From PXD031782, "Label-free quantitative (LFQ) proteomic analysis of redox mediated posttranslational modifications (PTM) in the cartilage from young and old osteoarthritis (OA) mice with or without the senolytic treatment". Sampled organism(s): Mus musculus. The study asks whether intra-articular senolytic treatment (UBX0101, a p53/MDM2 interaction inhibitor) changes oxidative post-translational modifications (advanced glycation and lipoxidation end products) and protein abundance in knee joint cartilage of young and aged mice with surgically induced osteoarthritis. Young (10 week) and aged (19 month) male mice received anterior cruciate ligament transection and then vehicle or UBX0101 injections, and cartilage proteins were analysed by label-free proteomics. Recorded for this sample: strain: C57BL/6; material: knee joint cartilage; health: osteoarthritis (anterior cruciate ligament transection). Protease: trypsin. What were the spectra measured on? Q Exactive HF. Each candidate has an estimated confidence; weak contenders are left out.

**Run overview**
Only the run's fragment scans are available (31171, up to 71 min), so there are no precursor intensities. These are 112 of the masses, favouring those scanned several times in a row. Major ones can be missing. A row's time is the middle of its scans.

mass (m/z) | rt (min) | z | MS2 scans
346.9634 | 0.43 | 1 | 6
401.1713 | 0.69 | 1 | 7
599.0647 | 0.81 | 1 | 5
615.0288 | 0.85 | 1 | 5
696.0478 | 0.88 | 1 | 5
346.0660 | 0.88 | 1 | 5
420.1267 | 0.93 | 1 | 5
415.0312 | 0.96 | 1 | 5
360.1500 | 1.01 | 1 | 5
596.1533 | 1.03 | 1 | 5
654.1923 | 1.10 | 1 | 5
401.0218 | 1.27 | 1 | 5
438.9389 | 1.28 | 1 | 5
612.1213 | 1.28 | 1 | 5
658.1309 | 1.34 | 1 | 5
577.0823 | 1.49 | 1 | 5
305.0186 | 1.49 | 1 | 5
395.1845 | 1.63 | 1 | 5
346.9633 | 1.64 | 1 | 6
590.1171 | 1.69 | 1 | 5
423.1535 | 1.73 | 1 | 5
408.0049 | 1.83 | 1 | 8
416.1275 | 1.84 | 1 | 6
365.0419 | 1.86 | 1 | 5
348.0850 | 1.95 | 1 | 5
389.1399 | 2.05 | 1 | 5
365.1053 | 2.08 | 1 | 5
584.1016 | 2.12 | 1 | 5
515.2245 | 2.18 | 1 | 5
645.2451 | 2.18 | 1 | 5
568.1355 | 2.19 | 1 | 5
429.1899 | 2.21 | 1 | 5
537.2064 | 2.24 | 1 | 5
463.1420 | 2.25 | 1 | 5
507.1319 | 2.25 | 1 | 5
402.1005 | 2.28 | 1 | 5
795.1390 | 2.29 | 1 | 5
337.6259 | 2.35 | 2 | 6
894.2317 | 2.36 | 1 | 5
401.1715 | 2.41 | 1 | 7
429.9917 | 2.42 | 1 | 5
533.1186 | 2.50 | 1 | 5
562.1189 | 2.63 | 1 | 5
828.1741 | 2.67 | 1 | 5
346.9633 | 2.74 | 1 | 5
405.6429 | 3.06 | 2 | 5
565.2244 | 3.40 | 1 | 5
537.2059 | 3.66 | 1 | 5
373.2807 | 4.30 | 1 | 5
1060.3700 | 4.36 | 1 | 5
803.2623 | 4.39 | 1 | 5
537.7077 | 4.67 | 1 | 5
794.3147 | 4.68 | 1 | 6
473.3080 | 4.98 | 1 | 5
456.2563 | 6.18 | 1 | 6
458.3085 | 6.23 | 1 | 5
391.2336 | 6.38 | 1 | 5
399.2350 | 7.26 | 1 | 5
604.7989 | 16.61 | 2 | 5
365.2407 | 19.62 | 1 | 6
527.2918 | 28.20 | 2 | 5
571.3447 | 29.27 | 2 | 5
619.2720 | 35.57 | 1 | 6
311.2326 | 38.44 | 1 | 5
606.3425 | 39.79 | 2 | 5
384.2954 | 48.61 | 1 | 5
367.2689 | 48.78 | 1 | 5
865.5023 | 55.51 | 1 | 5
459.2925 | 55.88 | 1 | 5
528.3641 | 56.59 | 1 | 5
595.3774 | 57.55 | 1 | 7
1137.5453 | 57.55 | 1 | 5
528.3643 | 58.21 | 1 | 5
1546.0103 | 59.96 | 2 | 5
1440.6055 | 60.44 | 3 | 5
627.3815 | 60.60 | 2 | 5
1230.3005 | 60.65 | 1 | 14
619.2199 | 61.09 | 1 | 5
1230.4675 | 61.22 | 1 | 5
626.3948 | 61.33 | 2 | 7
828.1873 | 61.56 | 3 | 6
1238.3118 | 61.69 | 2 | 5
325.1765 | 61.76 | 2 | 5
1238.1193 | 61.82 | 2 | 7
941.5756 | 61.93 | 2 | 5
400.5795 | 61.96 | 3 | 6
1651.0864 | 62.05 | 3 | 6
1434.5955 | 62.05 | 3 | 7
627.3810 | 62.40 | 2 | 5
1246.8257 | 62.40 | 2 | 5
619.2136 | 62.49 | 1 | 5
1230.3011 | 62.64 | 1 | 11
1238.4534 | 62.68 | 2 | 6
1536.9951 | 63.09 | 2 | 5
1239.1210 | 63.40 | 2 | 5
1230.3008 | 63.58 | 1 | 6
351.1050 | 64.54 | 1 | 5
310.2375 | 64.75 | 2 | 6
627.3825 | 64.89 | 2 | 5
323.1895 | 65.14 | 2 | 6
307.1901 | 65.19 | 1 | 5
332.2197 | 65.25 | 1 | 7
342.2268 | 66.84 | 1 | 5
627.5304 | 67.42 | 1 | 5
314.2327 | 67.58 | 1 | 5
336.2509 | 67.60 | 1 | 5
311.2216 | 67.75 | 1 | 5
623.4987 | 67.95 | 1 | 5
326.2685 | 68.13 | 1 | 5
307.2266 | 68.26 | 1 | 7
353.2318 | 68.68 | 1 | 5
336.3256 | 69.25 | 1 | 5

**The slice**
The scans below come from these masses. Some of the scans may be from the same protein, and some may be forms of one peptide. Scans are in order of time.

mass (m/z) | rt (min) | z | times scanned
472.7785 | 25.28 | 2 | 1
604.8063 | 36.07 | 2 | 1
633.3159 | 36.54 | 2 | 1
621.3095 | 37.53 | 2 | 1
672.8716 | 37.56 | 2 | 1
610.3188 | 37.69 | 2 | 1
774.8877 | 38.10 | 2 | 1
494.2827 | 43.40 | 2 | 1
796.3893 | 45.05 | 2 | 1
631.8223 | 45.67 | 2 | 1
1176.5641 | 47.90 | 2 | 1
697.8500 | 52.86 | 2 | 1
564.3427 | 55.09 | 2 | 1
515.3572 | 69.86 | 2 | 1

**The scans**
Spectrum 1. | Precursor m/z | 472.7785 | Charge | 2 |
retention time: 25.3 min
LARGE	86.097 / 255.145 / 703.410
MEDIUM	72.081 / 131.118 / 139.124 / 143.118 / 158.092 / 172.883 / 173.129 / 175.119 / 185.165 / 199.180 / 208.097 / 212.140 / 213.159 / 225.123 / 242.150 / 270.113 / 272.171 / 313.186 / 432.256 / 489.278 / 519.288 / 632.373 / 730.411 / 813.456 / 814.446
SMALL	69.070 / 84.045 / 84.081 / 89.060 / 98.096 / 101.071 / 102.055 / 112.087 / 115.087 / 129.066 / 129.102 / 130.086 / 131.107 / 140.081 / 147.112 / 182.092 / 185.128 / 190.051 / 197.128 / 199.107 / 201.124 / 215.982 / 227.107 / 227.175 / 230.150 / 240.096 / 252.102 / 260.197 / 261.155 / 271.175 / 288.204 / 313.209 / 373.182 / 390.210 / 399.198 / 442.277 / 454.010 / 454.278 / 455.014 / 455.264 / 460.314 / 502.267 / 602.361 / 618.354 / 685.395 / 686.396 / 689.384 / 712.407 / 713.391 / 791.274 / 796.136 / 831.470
First choice: IQALSGSLR
Confidence: very strong
Source protein: Tenascin (Tnc, Q80YX1)
Peak labels:
Imm-L/I	86.097
y7+	703.410
y5+	519.288
b2+	242.150
y6+	632.373
y1+	175.119
y8-H2O+	813.456
b2-NH3+	225.123
b3+	313.186
y4+	432.256
y8-NH3+	814.446
LS-CO internal	173.129
y1-NH3+	158.092
LS internal	201.124
Imm-Q	101.071
Imm-Q-NH3	84.045
y2-NH3+	271.175
AL internal	185.128
y8+	831.470
Imm-R-NH3	112.087
y7-H2O+	685.395
y2+	288.204
y5-NH3+	502.267

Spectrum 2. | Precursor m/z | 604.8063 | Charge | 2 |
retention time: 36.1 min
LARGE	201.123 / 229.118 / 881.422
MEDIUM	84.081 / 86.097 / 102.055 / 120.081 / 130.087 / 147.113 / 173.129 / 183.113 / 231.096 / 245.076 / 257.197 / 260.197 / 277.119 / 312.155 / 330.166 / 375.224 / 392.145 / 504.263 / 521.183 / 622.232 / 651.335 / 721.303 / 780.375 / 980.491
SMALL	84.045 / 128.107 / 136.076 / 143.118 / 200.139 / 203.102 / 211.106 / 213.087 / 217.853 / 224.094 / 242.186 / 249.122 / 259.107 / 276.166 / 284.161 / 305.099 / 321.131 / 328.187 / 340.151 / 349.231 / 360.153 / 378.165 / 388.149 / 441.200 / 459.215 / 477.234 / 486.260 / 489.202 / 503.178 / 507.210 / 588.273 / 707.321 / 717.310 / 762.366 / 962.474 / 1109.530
First choice: VEVTEFEDIK
Confidence: very strong
Source protein: Protein SET (Set, Q9EQU5)
Peak labels:
a2+	201.123
b2+	229.118
y7+	881.422
y2+	260.197
FED internal	392.145
y5+	651.335
y8+	980.491
y1+	147.113
y6+	780.375
Imm-E	102.055
TE internal	231.096
EF internal	277.119
EVT-H2O internal	312.155
y3+	375.224
y4+	504.263
Imm-L/I	86.097
y1-NH3+	130.087
EVT internal	330.166
Imm-F	120.081
ED internal	245.076
Imm-K-NH3	84.081
TEF internal	378.165
VTEF internal	477.234
EF-H2O internal	259.107
Imm-E-H2O	84.045
EF-CO internal	249.122
TE-CO internal	203.102
y2-H2O+	242.186
y4-H2O+	486.260
b3+	328.187
y9+	1109.530
b2-H2O+	211.106
y6-H2O+	762.366
TEF-H2O internal	360.153
TE-H2O internal	213.087
TEFE internal	507.210

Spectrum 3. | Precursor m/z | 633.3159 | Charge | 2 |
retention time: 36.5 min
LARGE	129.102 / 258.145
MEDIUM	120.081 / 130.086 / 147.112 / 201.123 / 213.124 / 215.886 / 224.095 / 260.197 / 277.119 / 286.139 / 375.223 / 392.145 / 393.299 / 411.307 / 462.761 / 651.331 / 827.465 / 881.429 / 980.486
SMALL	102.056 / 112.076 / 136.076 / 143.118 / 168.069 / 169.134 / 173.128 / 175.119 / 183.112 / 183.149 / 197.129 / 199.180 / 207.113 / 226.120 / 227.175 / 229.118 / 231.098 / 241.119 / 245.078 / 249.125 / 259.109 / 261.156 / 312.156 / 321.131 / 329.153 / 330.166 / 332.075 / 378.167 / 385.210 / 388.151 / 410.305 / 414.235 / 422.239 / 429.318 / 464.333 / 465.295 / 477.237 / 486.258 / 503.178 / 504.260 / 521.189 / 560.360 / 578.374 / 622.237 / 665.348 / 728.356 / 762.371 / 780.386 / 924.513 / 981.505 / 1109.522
Compared with scan 2, the neutral mass is about 57.02 Da heavier. Shared peaks include that scan's y2+, y3+, y4+, y5+, y6+, y7+, y8+ and y9+. Moved by the same mass: scan 2's b2+ to 286.139, b3+ to 385.210.
First choice: [+57.0215]-VEVTEFEDIK
Confidence: strong
Source protein: Protein SET (Set, Q9EQU5)
Peak labels:
a1+	129.102
a2+	258.145
b2+	286.139
y7+	881.429
FED internal	392.145
y2+	260.197
y8+	980.486
y1+	147.112
y5+	651.331
Imm-F	120.081
y3+	375.223
VT internal	201.123
y1-NH3+	130.086
EF internal	277.119
EV internal	229.118
TE internal	231.098
EVT-H2O internal	312.156
EVT internal	330.166
y4+	504.260
y6+	780.386
y9+	1109.522
b6+	762.371
TEF internal	378.167
VT-CO internal	173.128
b3+	385.210
Imm-E	102.056
EFED internal	521.189
b4+	486.258
VTEF internal	477.237
VT-H2O internal	183.112
EF-CO internal	249.125
ED internal	245.078
EF-H2O internal	259.109

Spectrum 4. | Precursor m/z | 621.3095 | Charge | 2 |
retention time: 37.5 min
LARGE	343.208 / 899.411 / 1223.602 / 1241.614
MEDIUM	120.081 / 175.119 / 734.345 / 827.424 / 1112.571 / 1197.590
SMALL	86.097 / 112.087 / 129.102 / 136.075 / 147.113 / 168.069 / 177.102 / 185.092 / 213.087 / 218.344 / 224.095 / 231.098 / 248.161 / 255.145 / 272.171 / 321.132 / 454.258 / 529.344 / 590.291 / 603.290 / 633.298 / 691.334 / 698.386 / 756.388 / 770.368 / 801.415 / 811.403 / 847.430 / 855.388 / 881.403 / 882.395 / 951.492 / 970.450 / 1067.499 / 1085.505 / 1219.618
First choice: ETFITGLDAPR plus a sodium ion in place of a proton (+21.982 Da), site not determined
Confidence: strong
Source protein: Tenascin (Tnc, Q80YX1)
Peak labels:
prec+	1241.614
b8+	899.411
y3+	343.208
y10+	1112.571
y1+	175.119
Imm-F	120.081
y7-NH3+	734.345
Imm-L/I	86.097
b8-H2O+	881.403
b9+	970.450
y2-NH3+	255.145
y2+	272.171
y8-NH3+	847.430
b2-H2O+	213.087
b2+	231.098
Imm-R-NH3	112.087
b10+	1067.499
y6-NH3+	633.298

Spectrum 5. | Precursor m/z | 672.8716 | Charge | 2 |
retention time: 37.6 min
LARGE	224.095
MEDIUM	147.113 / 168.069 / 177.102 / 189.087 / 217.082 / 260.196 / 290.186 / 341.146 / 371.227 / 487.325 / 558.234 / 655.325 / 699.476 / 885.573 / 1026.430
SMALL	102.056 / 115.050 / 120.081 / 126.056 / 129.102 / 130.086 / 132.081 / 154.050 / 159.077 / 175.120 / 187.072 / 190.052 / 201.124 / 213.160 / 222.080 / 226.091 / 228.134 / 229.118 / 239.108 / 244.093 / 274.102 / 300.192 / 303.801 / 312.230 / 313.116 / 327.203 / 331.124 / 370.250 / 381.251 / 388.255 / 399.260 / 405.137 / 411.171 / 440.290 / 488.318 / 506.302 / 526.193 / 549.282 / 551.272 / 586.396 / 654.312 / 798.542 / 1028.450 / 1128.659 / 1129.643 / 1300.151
First choice: SEGGESVLVVQLK
Confidence: very strong
Source protein: Immunoglobulin superfamily member 10 (Igsf10, Q3V1M1)
Peak labels:
a2+	189.087
y6+	699.476
y4+	487.325
b2+	217.082
y8+	885.573
y3-NH3+	371.227
y2+	260.196
y1+	147.113
y5+	586.396
y11+	1128.659
y3+	388.255
b3+	274.102
y7+	798.542
b4+	331.124
y1-H2O+	129.102
y1-NH3+	130.086
EGG internal	244.093
VVQ internal	327.203
SVL internal	300.192
Imm-E	102.056
SVLV internal	399.260
b4-H2O+	313.116
VLV internal	312.230

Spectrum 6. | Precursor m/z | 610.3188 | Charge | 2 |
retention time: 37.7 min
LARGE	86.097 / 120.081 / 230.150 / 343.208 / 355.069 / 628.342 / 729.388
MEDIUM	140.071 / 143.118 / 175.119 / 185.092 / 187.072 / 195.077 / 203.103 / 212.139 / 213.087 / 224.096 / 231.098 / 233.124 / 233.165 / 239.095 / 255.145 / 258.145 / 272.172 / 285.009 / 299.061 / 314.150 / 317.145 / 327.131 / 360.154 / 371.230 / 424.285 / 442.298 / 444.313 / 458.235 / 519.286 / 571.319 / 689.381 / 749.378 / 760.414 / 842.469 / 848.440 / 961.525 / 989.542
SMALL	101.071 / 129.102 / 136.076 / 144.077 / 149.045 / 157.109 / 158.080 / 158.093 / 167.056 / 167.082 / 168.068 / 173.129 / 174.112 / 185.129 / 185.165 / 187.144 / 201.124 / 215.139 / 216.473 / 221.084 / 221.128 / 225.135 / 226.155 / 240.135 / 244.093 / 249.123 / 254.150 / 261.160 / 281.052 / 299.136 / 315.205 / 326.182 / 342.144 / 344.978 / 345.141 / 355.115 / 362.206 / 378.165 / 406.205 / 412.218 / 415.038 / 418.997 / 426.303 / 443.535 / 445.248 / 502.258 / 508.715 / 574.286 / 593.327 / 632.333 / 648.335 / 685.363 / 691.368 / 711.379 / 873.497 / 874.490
Against scan 4, the neutral mass is about 21.98 Da lighter. The peaks in common include scan 4's b2+, y1+, y2+ and y3+.
First choice: ETFITGLDAPR
Confidence: very strong
Source protein: Tenascin (Tnc, Q80YX1)
Peak labels:
y7+	729.388
Imm-F	120.081
y6+	628.342
Imm-L/I	86.097
y3+	343.208
b2-H2O+	213.087
y8+	842.469
b3-H2O+	360.154
y9+	989.542
y2-NH3+	255.145
y1+	175.119
FI-CO internal	233.165
y4+	458.235
y2+	272.172
DA internal	187.072
b2+	231.098
y5+	571.319
a2+	203.103
IT internal	215.139
b3+	378.165
TF internal	249.123
TF-CO internal	221.128
y7-H2O+	711.379
IT-CO internal	187.144
b5-H2O+	574.286
y1-NH3+	158.093
y3-NH3+	326.182
TFI internal	362.206
FI internal	261.160
y1-H2O+	157.109

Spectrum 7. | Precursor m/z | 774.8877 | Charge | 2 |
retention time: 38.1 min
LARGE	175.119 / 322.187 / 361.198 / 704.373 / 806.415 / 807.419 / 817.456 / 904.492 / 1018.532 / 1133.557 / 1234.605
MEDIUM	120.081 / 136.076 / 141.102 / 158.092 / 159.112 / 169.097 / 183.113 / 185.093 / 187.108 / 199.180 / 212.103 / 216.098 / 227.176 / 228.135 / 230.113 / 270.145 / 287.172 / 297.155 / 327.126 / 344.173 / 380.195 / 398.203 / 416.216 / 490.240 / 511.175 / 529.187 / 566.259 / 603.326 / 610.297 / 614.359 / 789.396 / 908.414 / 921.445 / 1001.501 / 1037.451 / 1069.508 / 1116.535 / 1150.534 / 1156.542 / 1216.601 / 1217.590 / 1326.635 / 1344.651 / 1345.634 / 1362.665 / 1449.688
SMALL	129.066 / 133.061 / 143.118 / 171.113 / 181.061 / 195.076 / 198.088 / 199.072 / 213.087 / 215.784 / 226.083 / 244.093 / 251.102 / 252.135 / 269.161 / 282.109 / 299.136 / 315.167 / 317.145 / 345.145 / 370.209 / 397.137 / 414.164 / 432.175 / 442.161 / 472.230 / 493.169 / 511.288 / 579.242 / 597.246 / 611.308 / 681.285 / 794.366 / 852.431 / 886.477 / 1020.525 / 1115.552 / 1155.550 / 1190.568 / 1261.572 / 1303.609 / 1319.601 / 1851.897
First choice: VSQTDNSITLEWR
Confidence: very strong
Source protein: Tenascin (Tnc, Q80YX1)
Peak labels:
y5+	704.373
y10+	1234.605
y2+	361.198
y8+	1018.532
y9+	1133.557
y7+	904.492
y6+	817.456
y1+	175.119
y3+	490.240
y11-H2O+	1344.651
y4+	603.326
b4-H2O+	398.203
SQ internal	216.098
b2-H2O+	169.097
y10-NH3+	1217.590
y8-NH3+	1001.501
b3-H2O+	297.155
y11-NH3+	1345.634
y2-NH3+	344.173
a2+	159.112
y1-NH3+	158.092
QT internal	230.113
b2+	187.108
QT-H2O internal	212.103
y11+	1362.665
y10-H2O+	1216.601
y9-NH3+	1116.535
y12+	1449.688
b4+	416.216
a3+	287.172
b3+	315.167
SQT internal	317.145
y7-H2O+	886.477
SQ-H2O internal	198.088
SQT-H2O internal	299.136
y9-H2O+	1115.552
SQTD internal	432.175
y3-H2O+	472.230
Another precursor seems to contribute: GAVYSFDPVGSYQR, 2+, precursor 773.37. Ions: b2+ 129.066, b3+ 228.135, y5+ 610.297, y7+ 806.415, y8+ 921.445, y10+ 1155.550

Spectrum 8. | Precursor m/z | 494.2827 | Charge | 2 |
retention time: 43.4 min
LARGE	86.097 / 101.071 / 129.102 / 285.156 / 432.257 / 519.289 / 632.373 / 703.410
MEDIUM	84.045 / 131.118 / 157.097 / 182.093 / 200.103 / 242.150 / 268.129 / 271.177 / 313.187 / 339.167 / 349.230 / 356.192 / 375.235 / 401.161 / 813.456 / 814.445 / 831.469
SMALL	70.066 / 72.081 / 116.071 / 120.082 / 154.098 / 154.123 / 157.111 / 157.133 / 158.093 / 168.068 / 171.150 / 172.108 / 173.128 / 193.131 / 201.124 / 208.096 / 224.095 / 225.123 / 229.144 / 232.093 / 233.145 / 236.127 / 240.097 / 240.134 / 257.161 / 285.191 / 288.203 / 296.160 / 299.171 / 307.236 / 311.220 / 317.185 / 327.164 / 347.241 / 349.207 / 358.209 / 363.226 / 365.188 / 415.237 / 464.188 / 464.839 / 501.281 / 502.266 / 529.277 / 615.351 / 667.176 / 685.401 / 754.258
Compared with scan 1, this peptide measures about 43.01 Da heavier. Shared peaks include that scan's y2+, y4+, y5+, y6+, y7+ and y8+. Moved by the same mass: scan 1's b2+ to 285.156, b3+ to 356.192.
First choice: [+43.0058]-IQALSGSLR
Confidence: strong
Source protein: Tenascin (Tnc, Q80YX1)
Peak labels:
y5+	519.289
y7+	703.410
Imm-L/I	86.097
y6+	632.373
a1+	129.102
b2+	285.156
Imm-Q	101.071
y4+	432.257
b3+	356.192
b1+	157.097
y8+	831.469
Imm-Q-NH3	84.045
y8-NH3+	814.445
QAL internal	313.187
b2-NH3+	268.129
QA internal	200.103
y2-NH3+	271.177
b3-NH3+	339.167
y3+	375.235
y5-NH3+	502.266
LS internal	201.124
QA-CO internal	172.108
y2+	288.203
SGS internal	232.093
y1-NH3+	158.093
y7-H2O+	685.401
a2+	257.161
y5-H2O+	501.281
y3-NH3+	358.209
y6-NH3+	615.351
LS-CO internal	173.128

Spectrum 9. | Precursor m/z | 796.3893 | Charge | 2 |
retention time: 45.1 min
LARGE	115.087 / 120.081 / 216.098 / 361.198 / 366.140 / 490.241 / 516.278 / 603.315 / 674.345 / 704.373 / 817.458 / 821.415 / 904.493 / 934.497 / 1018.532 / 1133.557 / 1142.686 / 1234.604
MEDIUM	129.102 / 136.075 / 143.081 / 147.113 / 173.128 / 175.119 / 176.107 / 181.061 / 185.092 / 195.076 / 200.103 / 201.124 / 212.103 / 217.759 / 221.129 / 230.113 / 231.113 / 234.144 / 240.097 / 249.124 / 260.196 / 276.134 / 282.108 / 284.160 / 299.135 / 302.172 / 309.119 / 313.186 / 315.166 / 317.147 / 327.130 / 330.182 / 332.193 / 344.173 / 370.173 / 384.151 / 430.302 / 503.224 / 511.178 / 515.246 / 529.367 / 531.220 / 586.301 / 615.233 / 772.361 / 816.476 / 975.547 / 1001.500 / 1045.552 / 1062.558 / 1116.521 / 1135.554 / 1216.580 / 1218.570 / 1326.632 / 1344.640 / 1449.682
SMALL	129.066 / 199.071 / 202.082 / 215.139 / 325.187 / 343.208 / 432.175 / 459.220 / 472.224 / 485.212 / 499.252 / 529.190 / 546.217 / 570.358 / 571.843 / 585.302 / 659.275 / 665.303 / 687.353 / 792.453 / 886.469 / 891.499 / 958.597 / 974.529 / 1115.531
Against scan 7, the neutral mass is about 43.00 Da heavier. Shared peaks include that scan's y2+, y3+, y5+, y6+, y7+, y8+, y9+ and y10+. Shifted by that mass: scan 7's b2+ to 230.113, b4+ to 459.220.
First choice: [+43.0058]-VSQTDNSITLEWR
Confidence: strong
Source protein: Tenascin (Tnc, Q80YX1)
Peak labels:
y10+	1234.604
y5+	704.373
y2+	361.198
y9+	1133.557
y8+	1018.532
y6+	817.458
y7+	904.493
y3+	490.241
SQ internal	216.098
a1+	115.087
y1+	175.119
b1+	143.081
b2-H2O+	212.103
SI internal	201.124
y8-NH3+	1001.500
y2-NH3+	344.173
SQT internal	317.147
b2+	230.113
SI-CO internal	173.128
SIT-H2O internal	284.160
NSI internal	315.166
SIT internal	302.172
y4-NH3+	586.301
SQT-H2O internal	299.135
b4+	459.220
SQTD internal	432.175
NS internal	202.082
IT internal	215.139

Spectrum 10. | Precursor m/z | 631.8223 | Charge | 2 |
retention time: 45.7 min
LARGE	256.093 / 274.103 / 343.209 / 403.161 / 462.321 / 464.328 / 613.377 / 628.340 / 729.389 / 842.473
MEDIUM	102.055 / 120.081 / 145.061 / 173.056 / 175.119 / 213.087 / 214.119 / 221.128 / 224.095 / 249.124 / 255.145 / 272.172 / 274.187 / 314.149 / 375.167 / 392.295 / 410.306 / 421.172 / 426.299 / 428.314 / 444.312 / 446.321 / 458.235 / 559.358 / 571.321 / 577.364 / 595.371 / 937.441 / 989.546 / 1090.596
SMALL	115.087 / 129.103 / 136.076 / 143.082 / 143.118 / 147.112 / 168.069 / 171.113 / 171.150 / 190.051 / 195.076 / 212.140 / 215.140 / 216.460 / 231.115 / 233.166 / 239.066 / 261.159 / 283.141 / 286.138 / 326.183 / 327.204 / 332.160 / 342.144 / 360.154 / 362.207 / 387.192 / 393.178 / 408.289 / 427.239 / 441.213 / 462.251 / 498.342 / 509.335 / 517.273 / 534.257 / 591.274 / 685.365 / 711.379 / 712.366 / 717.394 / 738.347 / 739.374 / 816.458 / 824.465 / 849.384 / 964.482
Compared with scan 6, the neutral mass is about 43.01 Da heavier. The peaks in common include that scan's y2+, y3+, y4+, y5+, y6+, y7+, y8+ and y9+. Moved by the same mass: that scan's b2+ to 274.103, b3+ to 421.172.
First choice: [+43.0058]-ETFITGLDAPR
Confidence: strong
Source protein: Tenascin (Tnc, Q80YX1)
Peak labels:
y7+	729.389
y3+	343.209
y8+	842.473
y6+	628.340
b2-H2O+	256.093
b2+	274.103
b3-H2O+	403.161
b1+	173.056
Imm-F	120.081
y2-NH3+	255.145
b3+	421.172
y2+	272.172
y4+	458.235
y1+	175.119
y9+	989.546
Imm-E	102.055
TF-CO internal	221.128
a1+	145.061
y10+	1090.596
y5+	571.321
TF internal	249.124
FI-CO internal	233.166
IT internal	215.140
b4+	534.257
y3-NH3+	326.183
y7-H2O+	711.379
TFI internal	362.207
a3+	393.178
y8-H2O+	824.465
y7-NH3+	712.366
y4-NH3+	441.213
GL-CO internal	143.118
GL internal	171.113
TF-H2O internal	231.115
FI internal	261.159
GLD internal	286.138

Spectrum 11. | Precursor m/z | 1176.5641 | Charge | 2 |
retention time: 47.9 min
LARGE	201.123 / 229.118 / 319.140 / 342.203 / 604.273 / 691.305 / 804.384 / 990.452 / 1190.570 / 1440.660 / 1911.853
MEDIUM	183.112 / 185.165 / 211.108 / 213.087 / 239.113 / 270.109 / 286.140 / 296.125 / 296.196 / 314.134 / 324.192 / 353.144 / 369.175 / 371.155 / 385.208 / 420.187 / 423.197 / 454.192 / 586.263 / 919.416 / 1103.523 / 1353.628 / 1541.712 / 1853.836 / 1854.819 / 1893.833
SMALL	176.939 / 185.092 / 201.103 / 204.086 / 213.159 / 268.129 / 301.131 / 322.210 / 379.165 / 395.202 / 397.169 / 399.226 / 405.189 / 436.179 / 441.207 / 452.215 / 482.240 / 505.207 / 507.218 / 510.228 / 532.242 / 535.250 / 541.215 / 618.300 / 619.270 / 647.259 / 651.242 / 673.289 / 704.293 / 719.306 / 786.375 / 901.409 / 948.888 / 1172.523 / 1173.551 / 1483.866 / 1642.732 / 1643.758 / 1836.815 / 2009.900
First choice: EVIVGPDTTSYSLADLSPSTHY
Confidence: very strong
Source protein: Tenascin (Tnc, Q80YX1)
Peak labels:
y5+	604.273
b2+	229.118
y11+	1190.570
y6+	691.305
a2+	201.123
b3+	342.203
y9+	990.452
y2+	319.140
y13+	1440.660
y18+	1911.853
y7+	804.384
y12+	1353.628
y8+	919.416
y14+	1541.712
y17+	1854.819
b3-H2O+	324.192
PST internal	286.140
b2-H2O+	211.108
GPD internal	270.109
PD internal	213.087
PDT-H2O internal	296.125
y3+	420.187
y10+	1103.523
PDT internal	314.134
VI-CO internal	185.165
PSTH internal	423.197
GPDT internal	371.155
TH internal	239.113
LSPS internal	385.208
y18-H2O+	1893.833
y5-H2O+	586.263
VGPD internal	369.175
y17-H2O+	1836.815
y7-H2O+	786.375
VI internal	213.159
SP internal	185.092
y4+	507.218
y6-H2O+	673.289
y8-H2O+	901.409
PST-H2O internal	268.129
y2-H2O+	301.131

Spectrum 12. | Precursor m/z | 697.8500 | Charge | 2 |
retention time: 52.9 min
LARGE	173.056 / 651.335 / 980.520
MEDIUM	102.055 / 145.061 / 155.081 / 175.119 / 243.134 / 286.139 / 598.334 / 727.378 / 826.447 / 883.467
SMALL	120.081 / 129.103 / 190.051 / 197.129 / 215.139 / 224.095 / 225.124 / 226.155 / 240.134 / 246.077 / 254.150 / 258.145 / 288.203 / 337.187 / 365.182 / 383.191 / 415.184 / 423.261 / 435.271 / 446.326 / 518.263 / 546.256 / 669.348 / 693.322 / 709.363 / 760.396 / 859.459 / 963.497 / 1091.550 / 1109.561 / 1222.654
First choice: [+43.0058]-ELEPGVEYFIR
Confidence: strong
Source protein: Tenascin (Tnc, Q80YX1)
Peak labels:
y8+	980.520
b1+	173.056
y7+	883.467
b2+	286.139
y4+	598.334
y5+	727.378
LE internal	243.134
Imm-E	102.055
a1+	145.061
y1+	175.119
PG internal	155.081
y6+	826.447
y8-NH3+	963.497
LE-CO internal	215.139
EPGV internal	383.191
PGV internal	254.150
PGVEYF internal	693.322
LE-H2O internal	225.124
y9+	1109.561
y3+	435.271
y9-H2O+	1091.550
a2+	258.145
PGVEY internal	546.256
y2+	288.203
Imm-F	120.081
y10+	1222.654
y5-H2O+	709.363
b3+	415.184

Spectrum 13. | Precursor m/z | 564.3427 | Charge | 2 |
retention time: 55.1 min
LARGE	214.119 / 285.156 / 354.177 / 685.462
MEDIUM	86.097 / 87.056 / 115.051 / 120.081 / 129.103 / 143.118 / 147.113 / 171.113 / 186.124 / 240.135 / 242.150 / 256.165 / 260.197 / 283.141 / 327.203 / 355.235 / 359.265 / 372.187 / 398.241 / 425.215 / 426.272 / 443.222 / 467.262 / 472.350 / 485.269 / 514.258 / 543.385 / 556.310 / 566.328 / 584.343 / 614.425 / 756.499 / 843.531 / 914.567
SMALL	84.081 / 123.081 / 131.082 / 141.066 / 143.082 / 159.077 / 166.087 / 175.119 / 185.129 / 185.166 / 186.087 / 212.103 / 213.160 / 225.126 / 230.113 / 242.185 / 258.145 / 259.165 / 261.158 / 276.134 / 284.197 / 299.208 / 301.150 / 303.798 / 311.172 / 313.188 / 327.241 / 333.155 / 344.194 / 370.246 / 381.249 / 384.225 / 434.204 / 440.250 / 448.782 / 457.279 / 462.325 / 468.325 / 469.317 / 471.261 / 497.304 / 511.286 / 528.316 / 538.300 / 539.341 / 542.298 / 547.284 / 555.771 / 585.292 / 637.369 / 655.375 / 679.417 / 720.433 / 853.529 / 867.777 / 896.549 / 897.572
First choice: [+43.0058]-AVASAAAALVLK
Confidence: strong
Source protein: Talin-1 (Tln1, P26039)
Peak labels:
b2+	214.119
b4-H2O+	354.177
b3+	285.156
y7+	685.462
y9+	843.531
y10+	914.567
b1+	115.051
y6+	614.425
b5-H2O+	425.215
y8+	756.499
y2+	260.197
a2+	186.124
b4+	372.187
y3+	359.265
VA internal	171.113
VA-CO internal	143.118
y1+	147.113
y4+	472.350
y5+	543.385
y1-H2O+	129.103
AAAL internal	327.203
b5+	443.222
AALV internal	355.235
Imm-L/I	86.097
a1+	87.056
b6+	514.258
AAL internal	256.165
VAS-H2O internal	240.135
ASA-H2O internal	212.103
ALV internal	284.197
AS internal	159.077
ASAA internal	301.150
LV internal	213.160
Imm-K-NH3	84.081
LV-CO internal	185.166
ASA internal	230.113
AS-CO internal	131.082
y10-H2O+	896.549
a4+	344.194
AL internal	185.129
AA internal	143.082
y10-H2O++	448.782
y2-H2O+	242.185
VAS internal	258.145
AS-H2O internal	141.066

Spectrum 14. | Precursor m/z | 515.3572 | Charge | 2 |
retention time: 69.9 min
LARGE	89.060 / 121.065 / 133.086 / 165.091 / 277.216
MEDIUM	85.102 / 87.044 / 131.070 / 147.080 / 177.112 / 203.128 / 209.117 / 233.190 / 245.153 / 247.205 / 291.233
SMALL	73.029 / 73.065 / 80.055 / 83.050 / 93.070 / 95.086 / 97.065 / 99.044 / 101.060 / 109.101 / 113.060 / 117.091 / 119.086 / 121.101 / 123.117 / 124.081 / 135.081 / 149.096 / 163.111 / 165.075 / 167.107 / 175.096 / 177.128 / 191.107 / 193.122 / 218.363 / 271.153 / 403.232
First choice: unknown

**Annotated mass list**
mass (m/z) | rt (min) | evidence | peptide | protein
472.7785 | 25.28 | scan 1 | IQALSGSLR | Tnc
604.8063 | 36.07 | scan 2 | VEVTEFEDIK | Set
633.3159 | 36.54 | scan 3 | [+57.0215]-VEVTEFEDIK | Set
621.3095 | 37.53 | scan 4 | ETFITGLDAPR, carrying a sodium ion in place of a proton (+21.982 Da) at an undetermined site | Tnc
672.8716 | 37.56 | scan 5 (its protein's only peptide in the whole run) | SEGGESVLVVQLK | Igsf10 (rests on one peptide)
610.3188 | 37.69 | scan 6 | ETFITGLDAPR | Tnc
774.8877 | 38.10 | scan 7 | VSQTDNSITLEWR | Tnc
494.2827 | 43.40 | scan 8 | [+43.0058]-IQALSGSLR | Tnc
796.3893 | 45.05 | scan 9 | [+43.0058]-VSQTDNSITLEWR | Tnc
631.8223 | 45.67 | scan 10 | [+43.0058]-ETFITGLDAPR | Tnc
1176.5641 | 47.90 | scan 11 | EVIVGPDTTSYSLADLSPSTHY | Tnc
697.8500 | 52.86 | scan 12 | [+43.0058]-ELEPGVEYFIR | Tnc
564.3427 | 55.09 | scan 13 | [+43.0058]-AVASAAAALVLK | Tln1
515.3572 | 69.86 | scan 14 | not assigned | -

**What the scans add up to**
- Scans 1, 4, 6, 7, 8, 9, 10, 11 and 12: 5 peptides of Tenascin (Tnc, Q80YX1). These scans cover residues 681-691, 887-897, 902-914, 1839-1860 and 1864-1872 of its 2110 residues.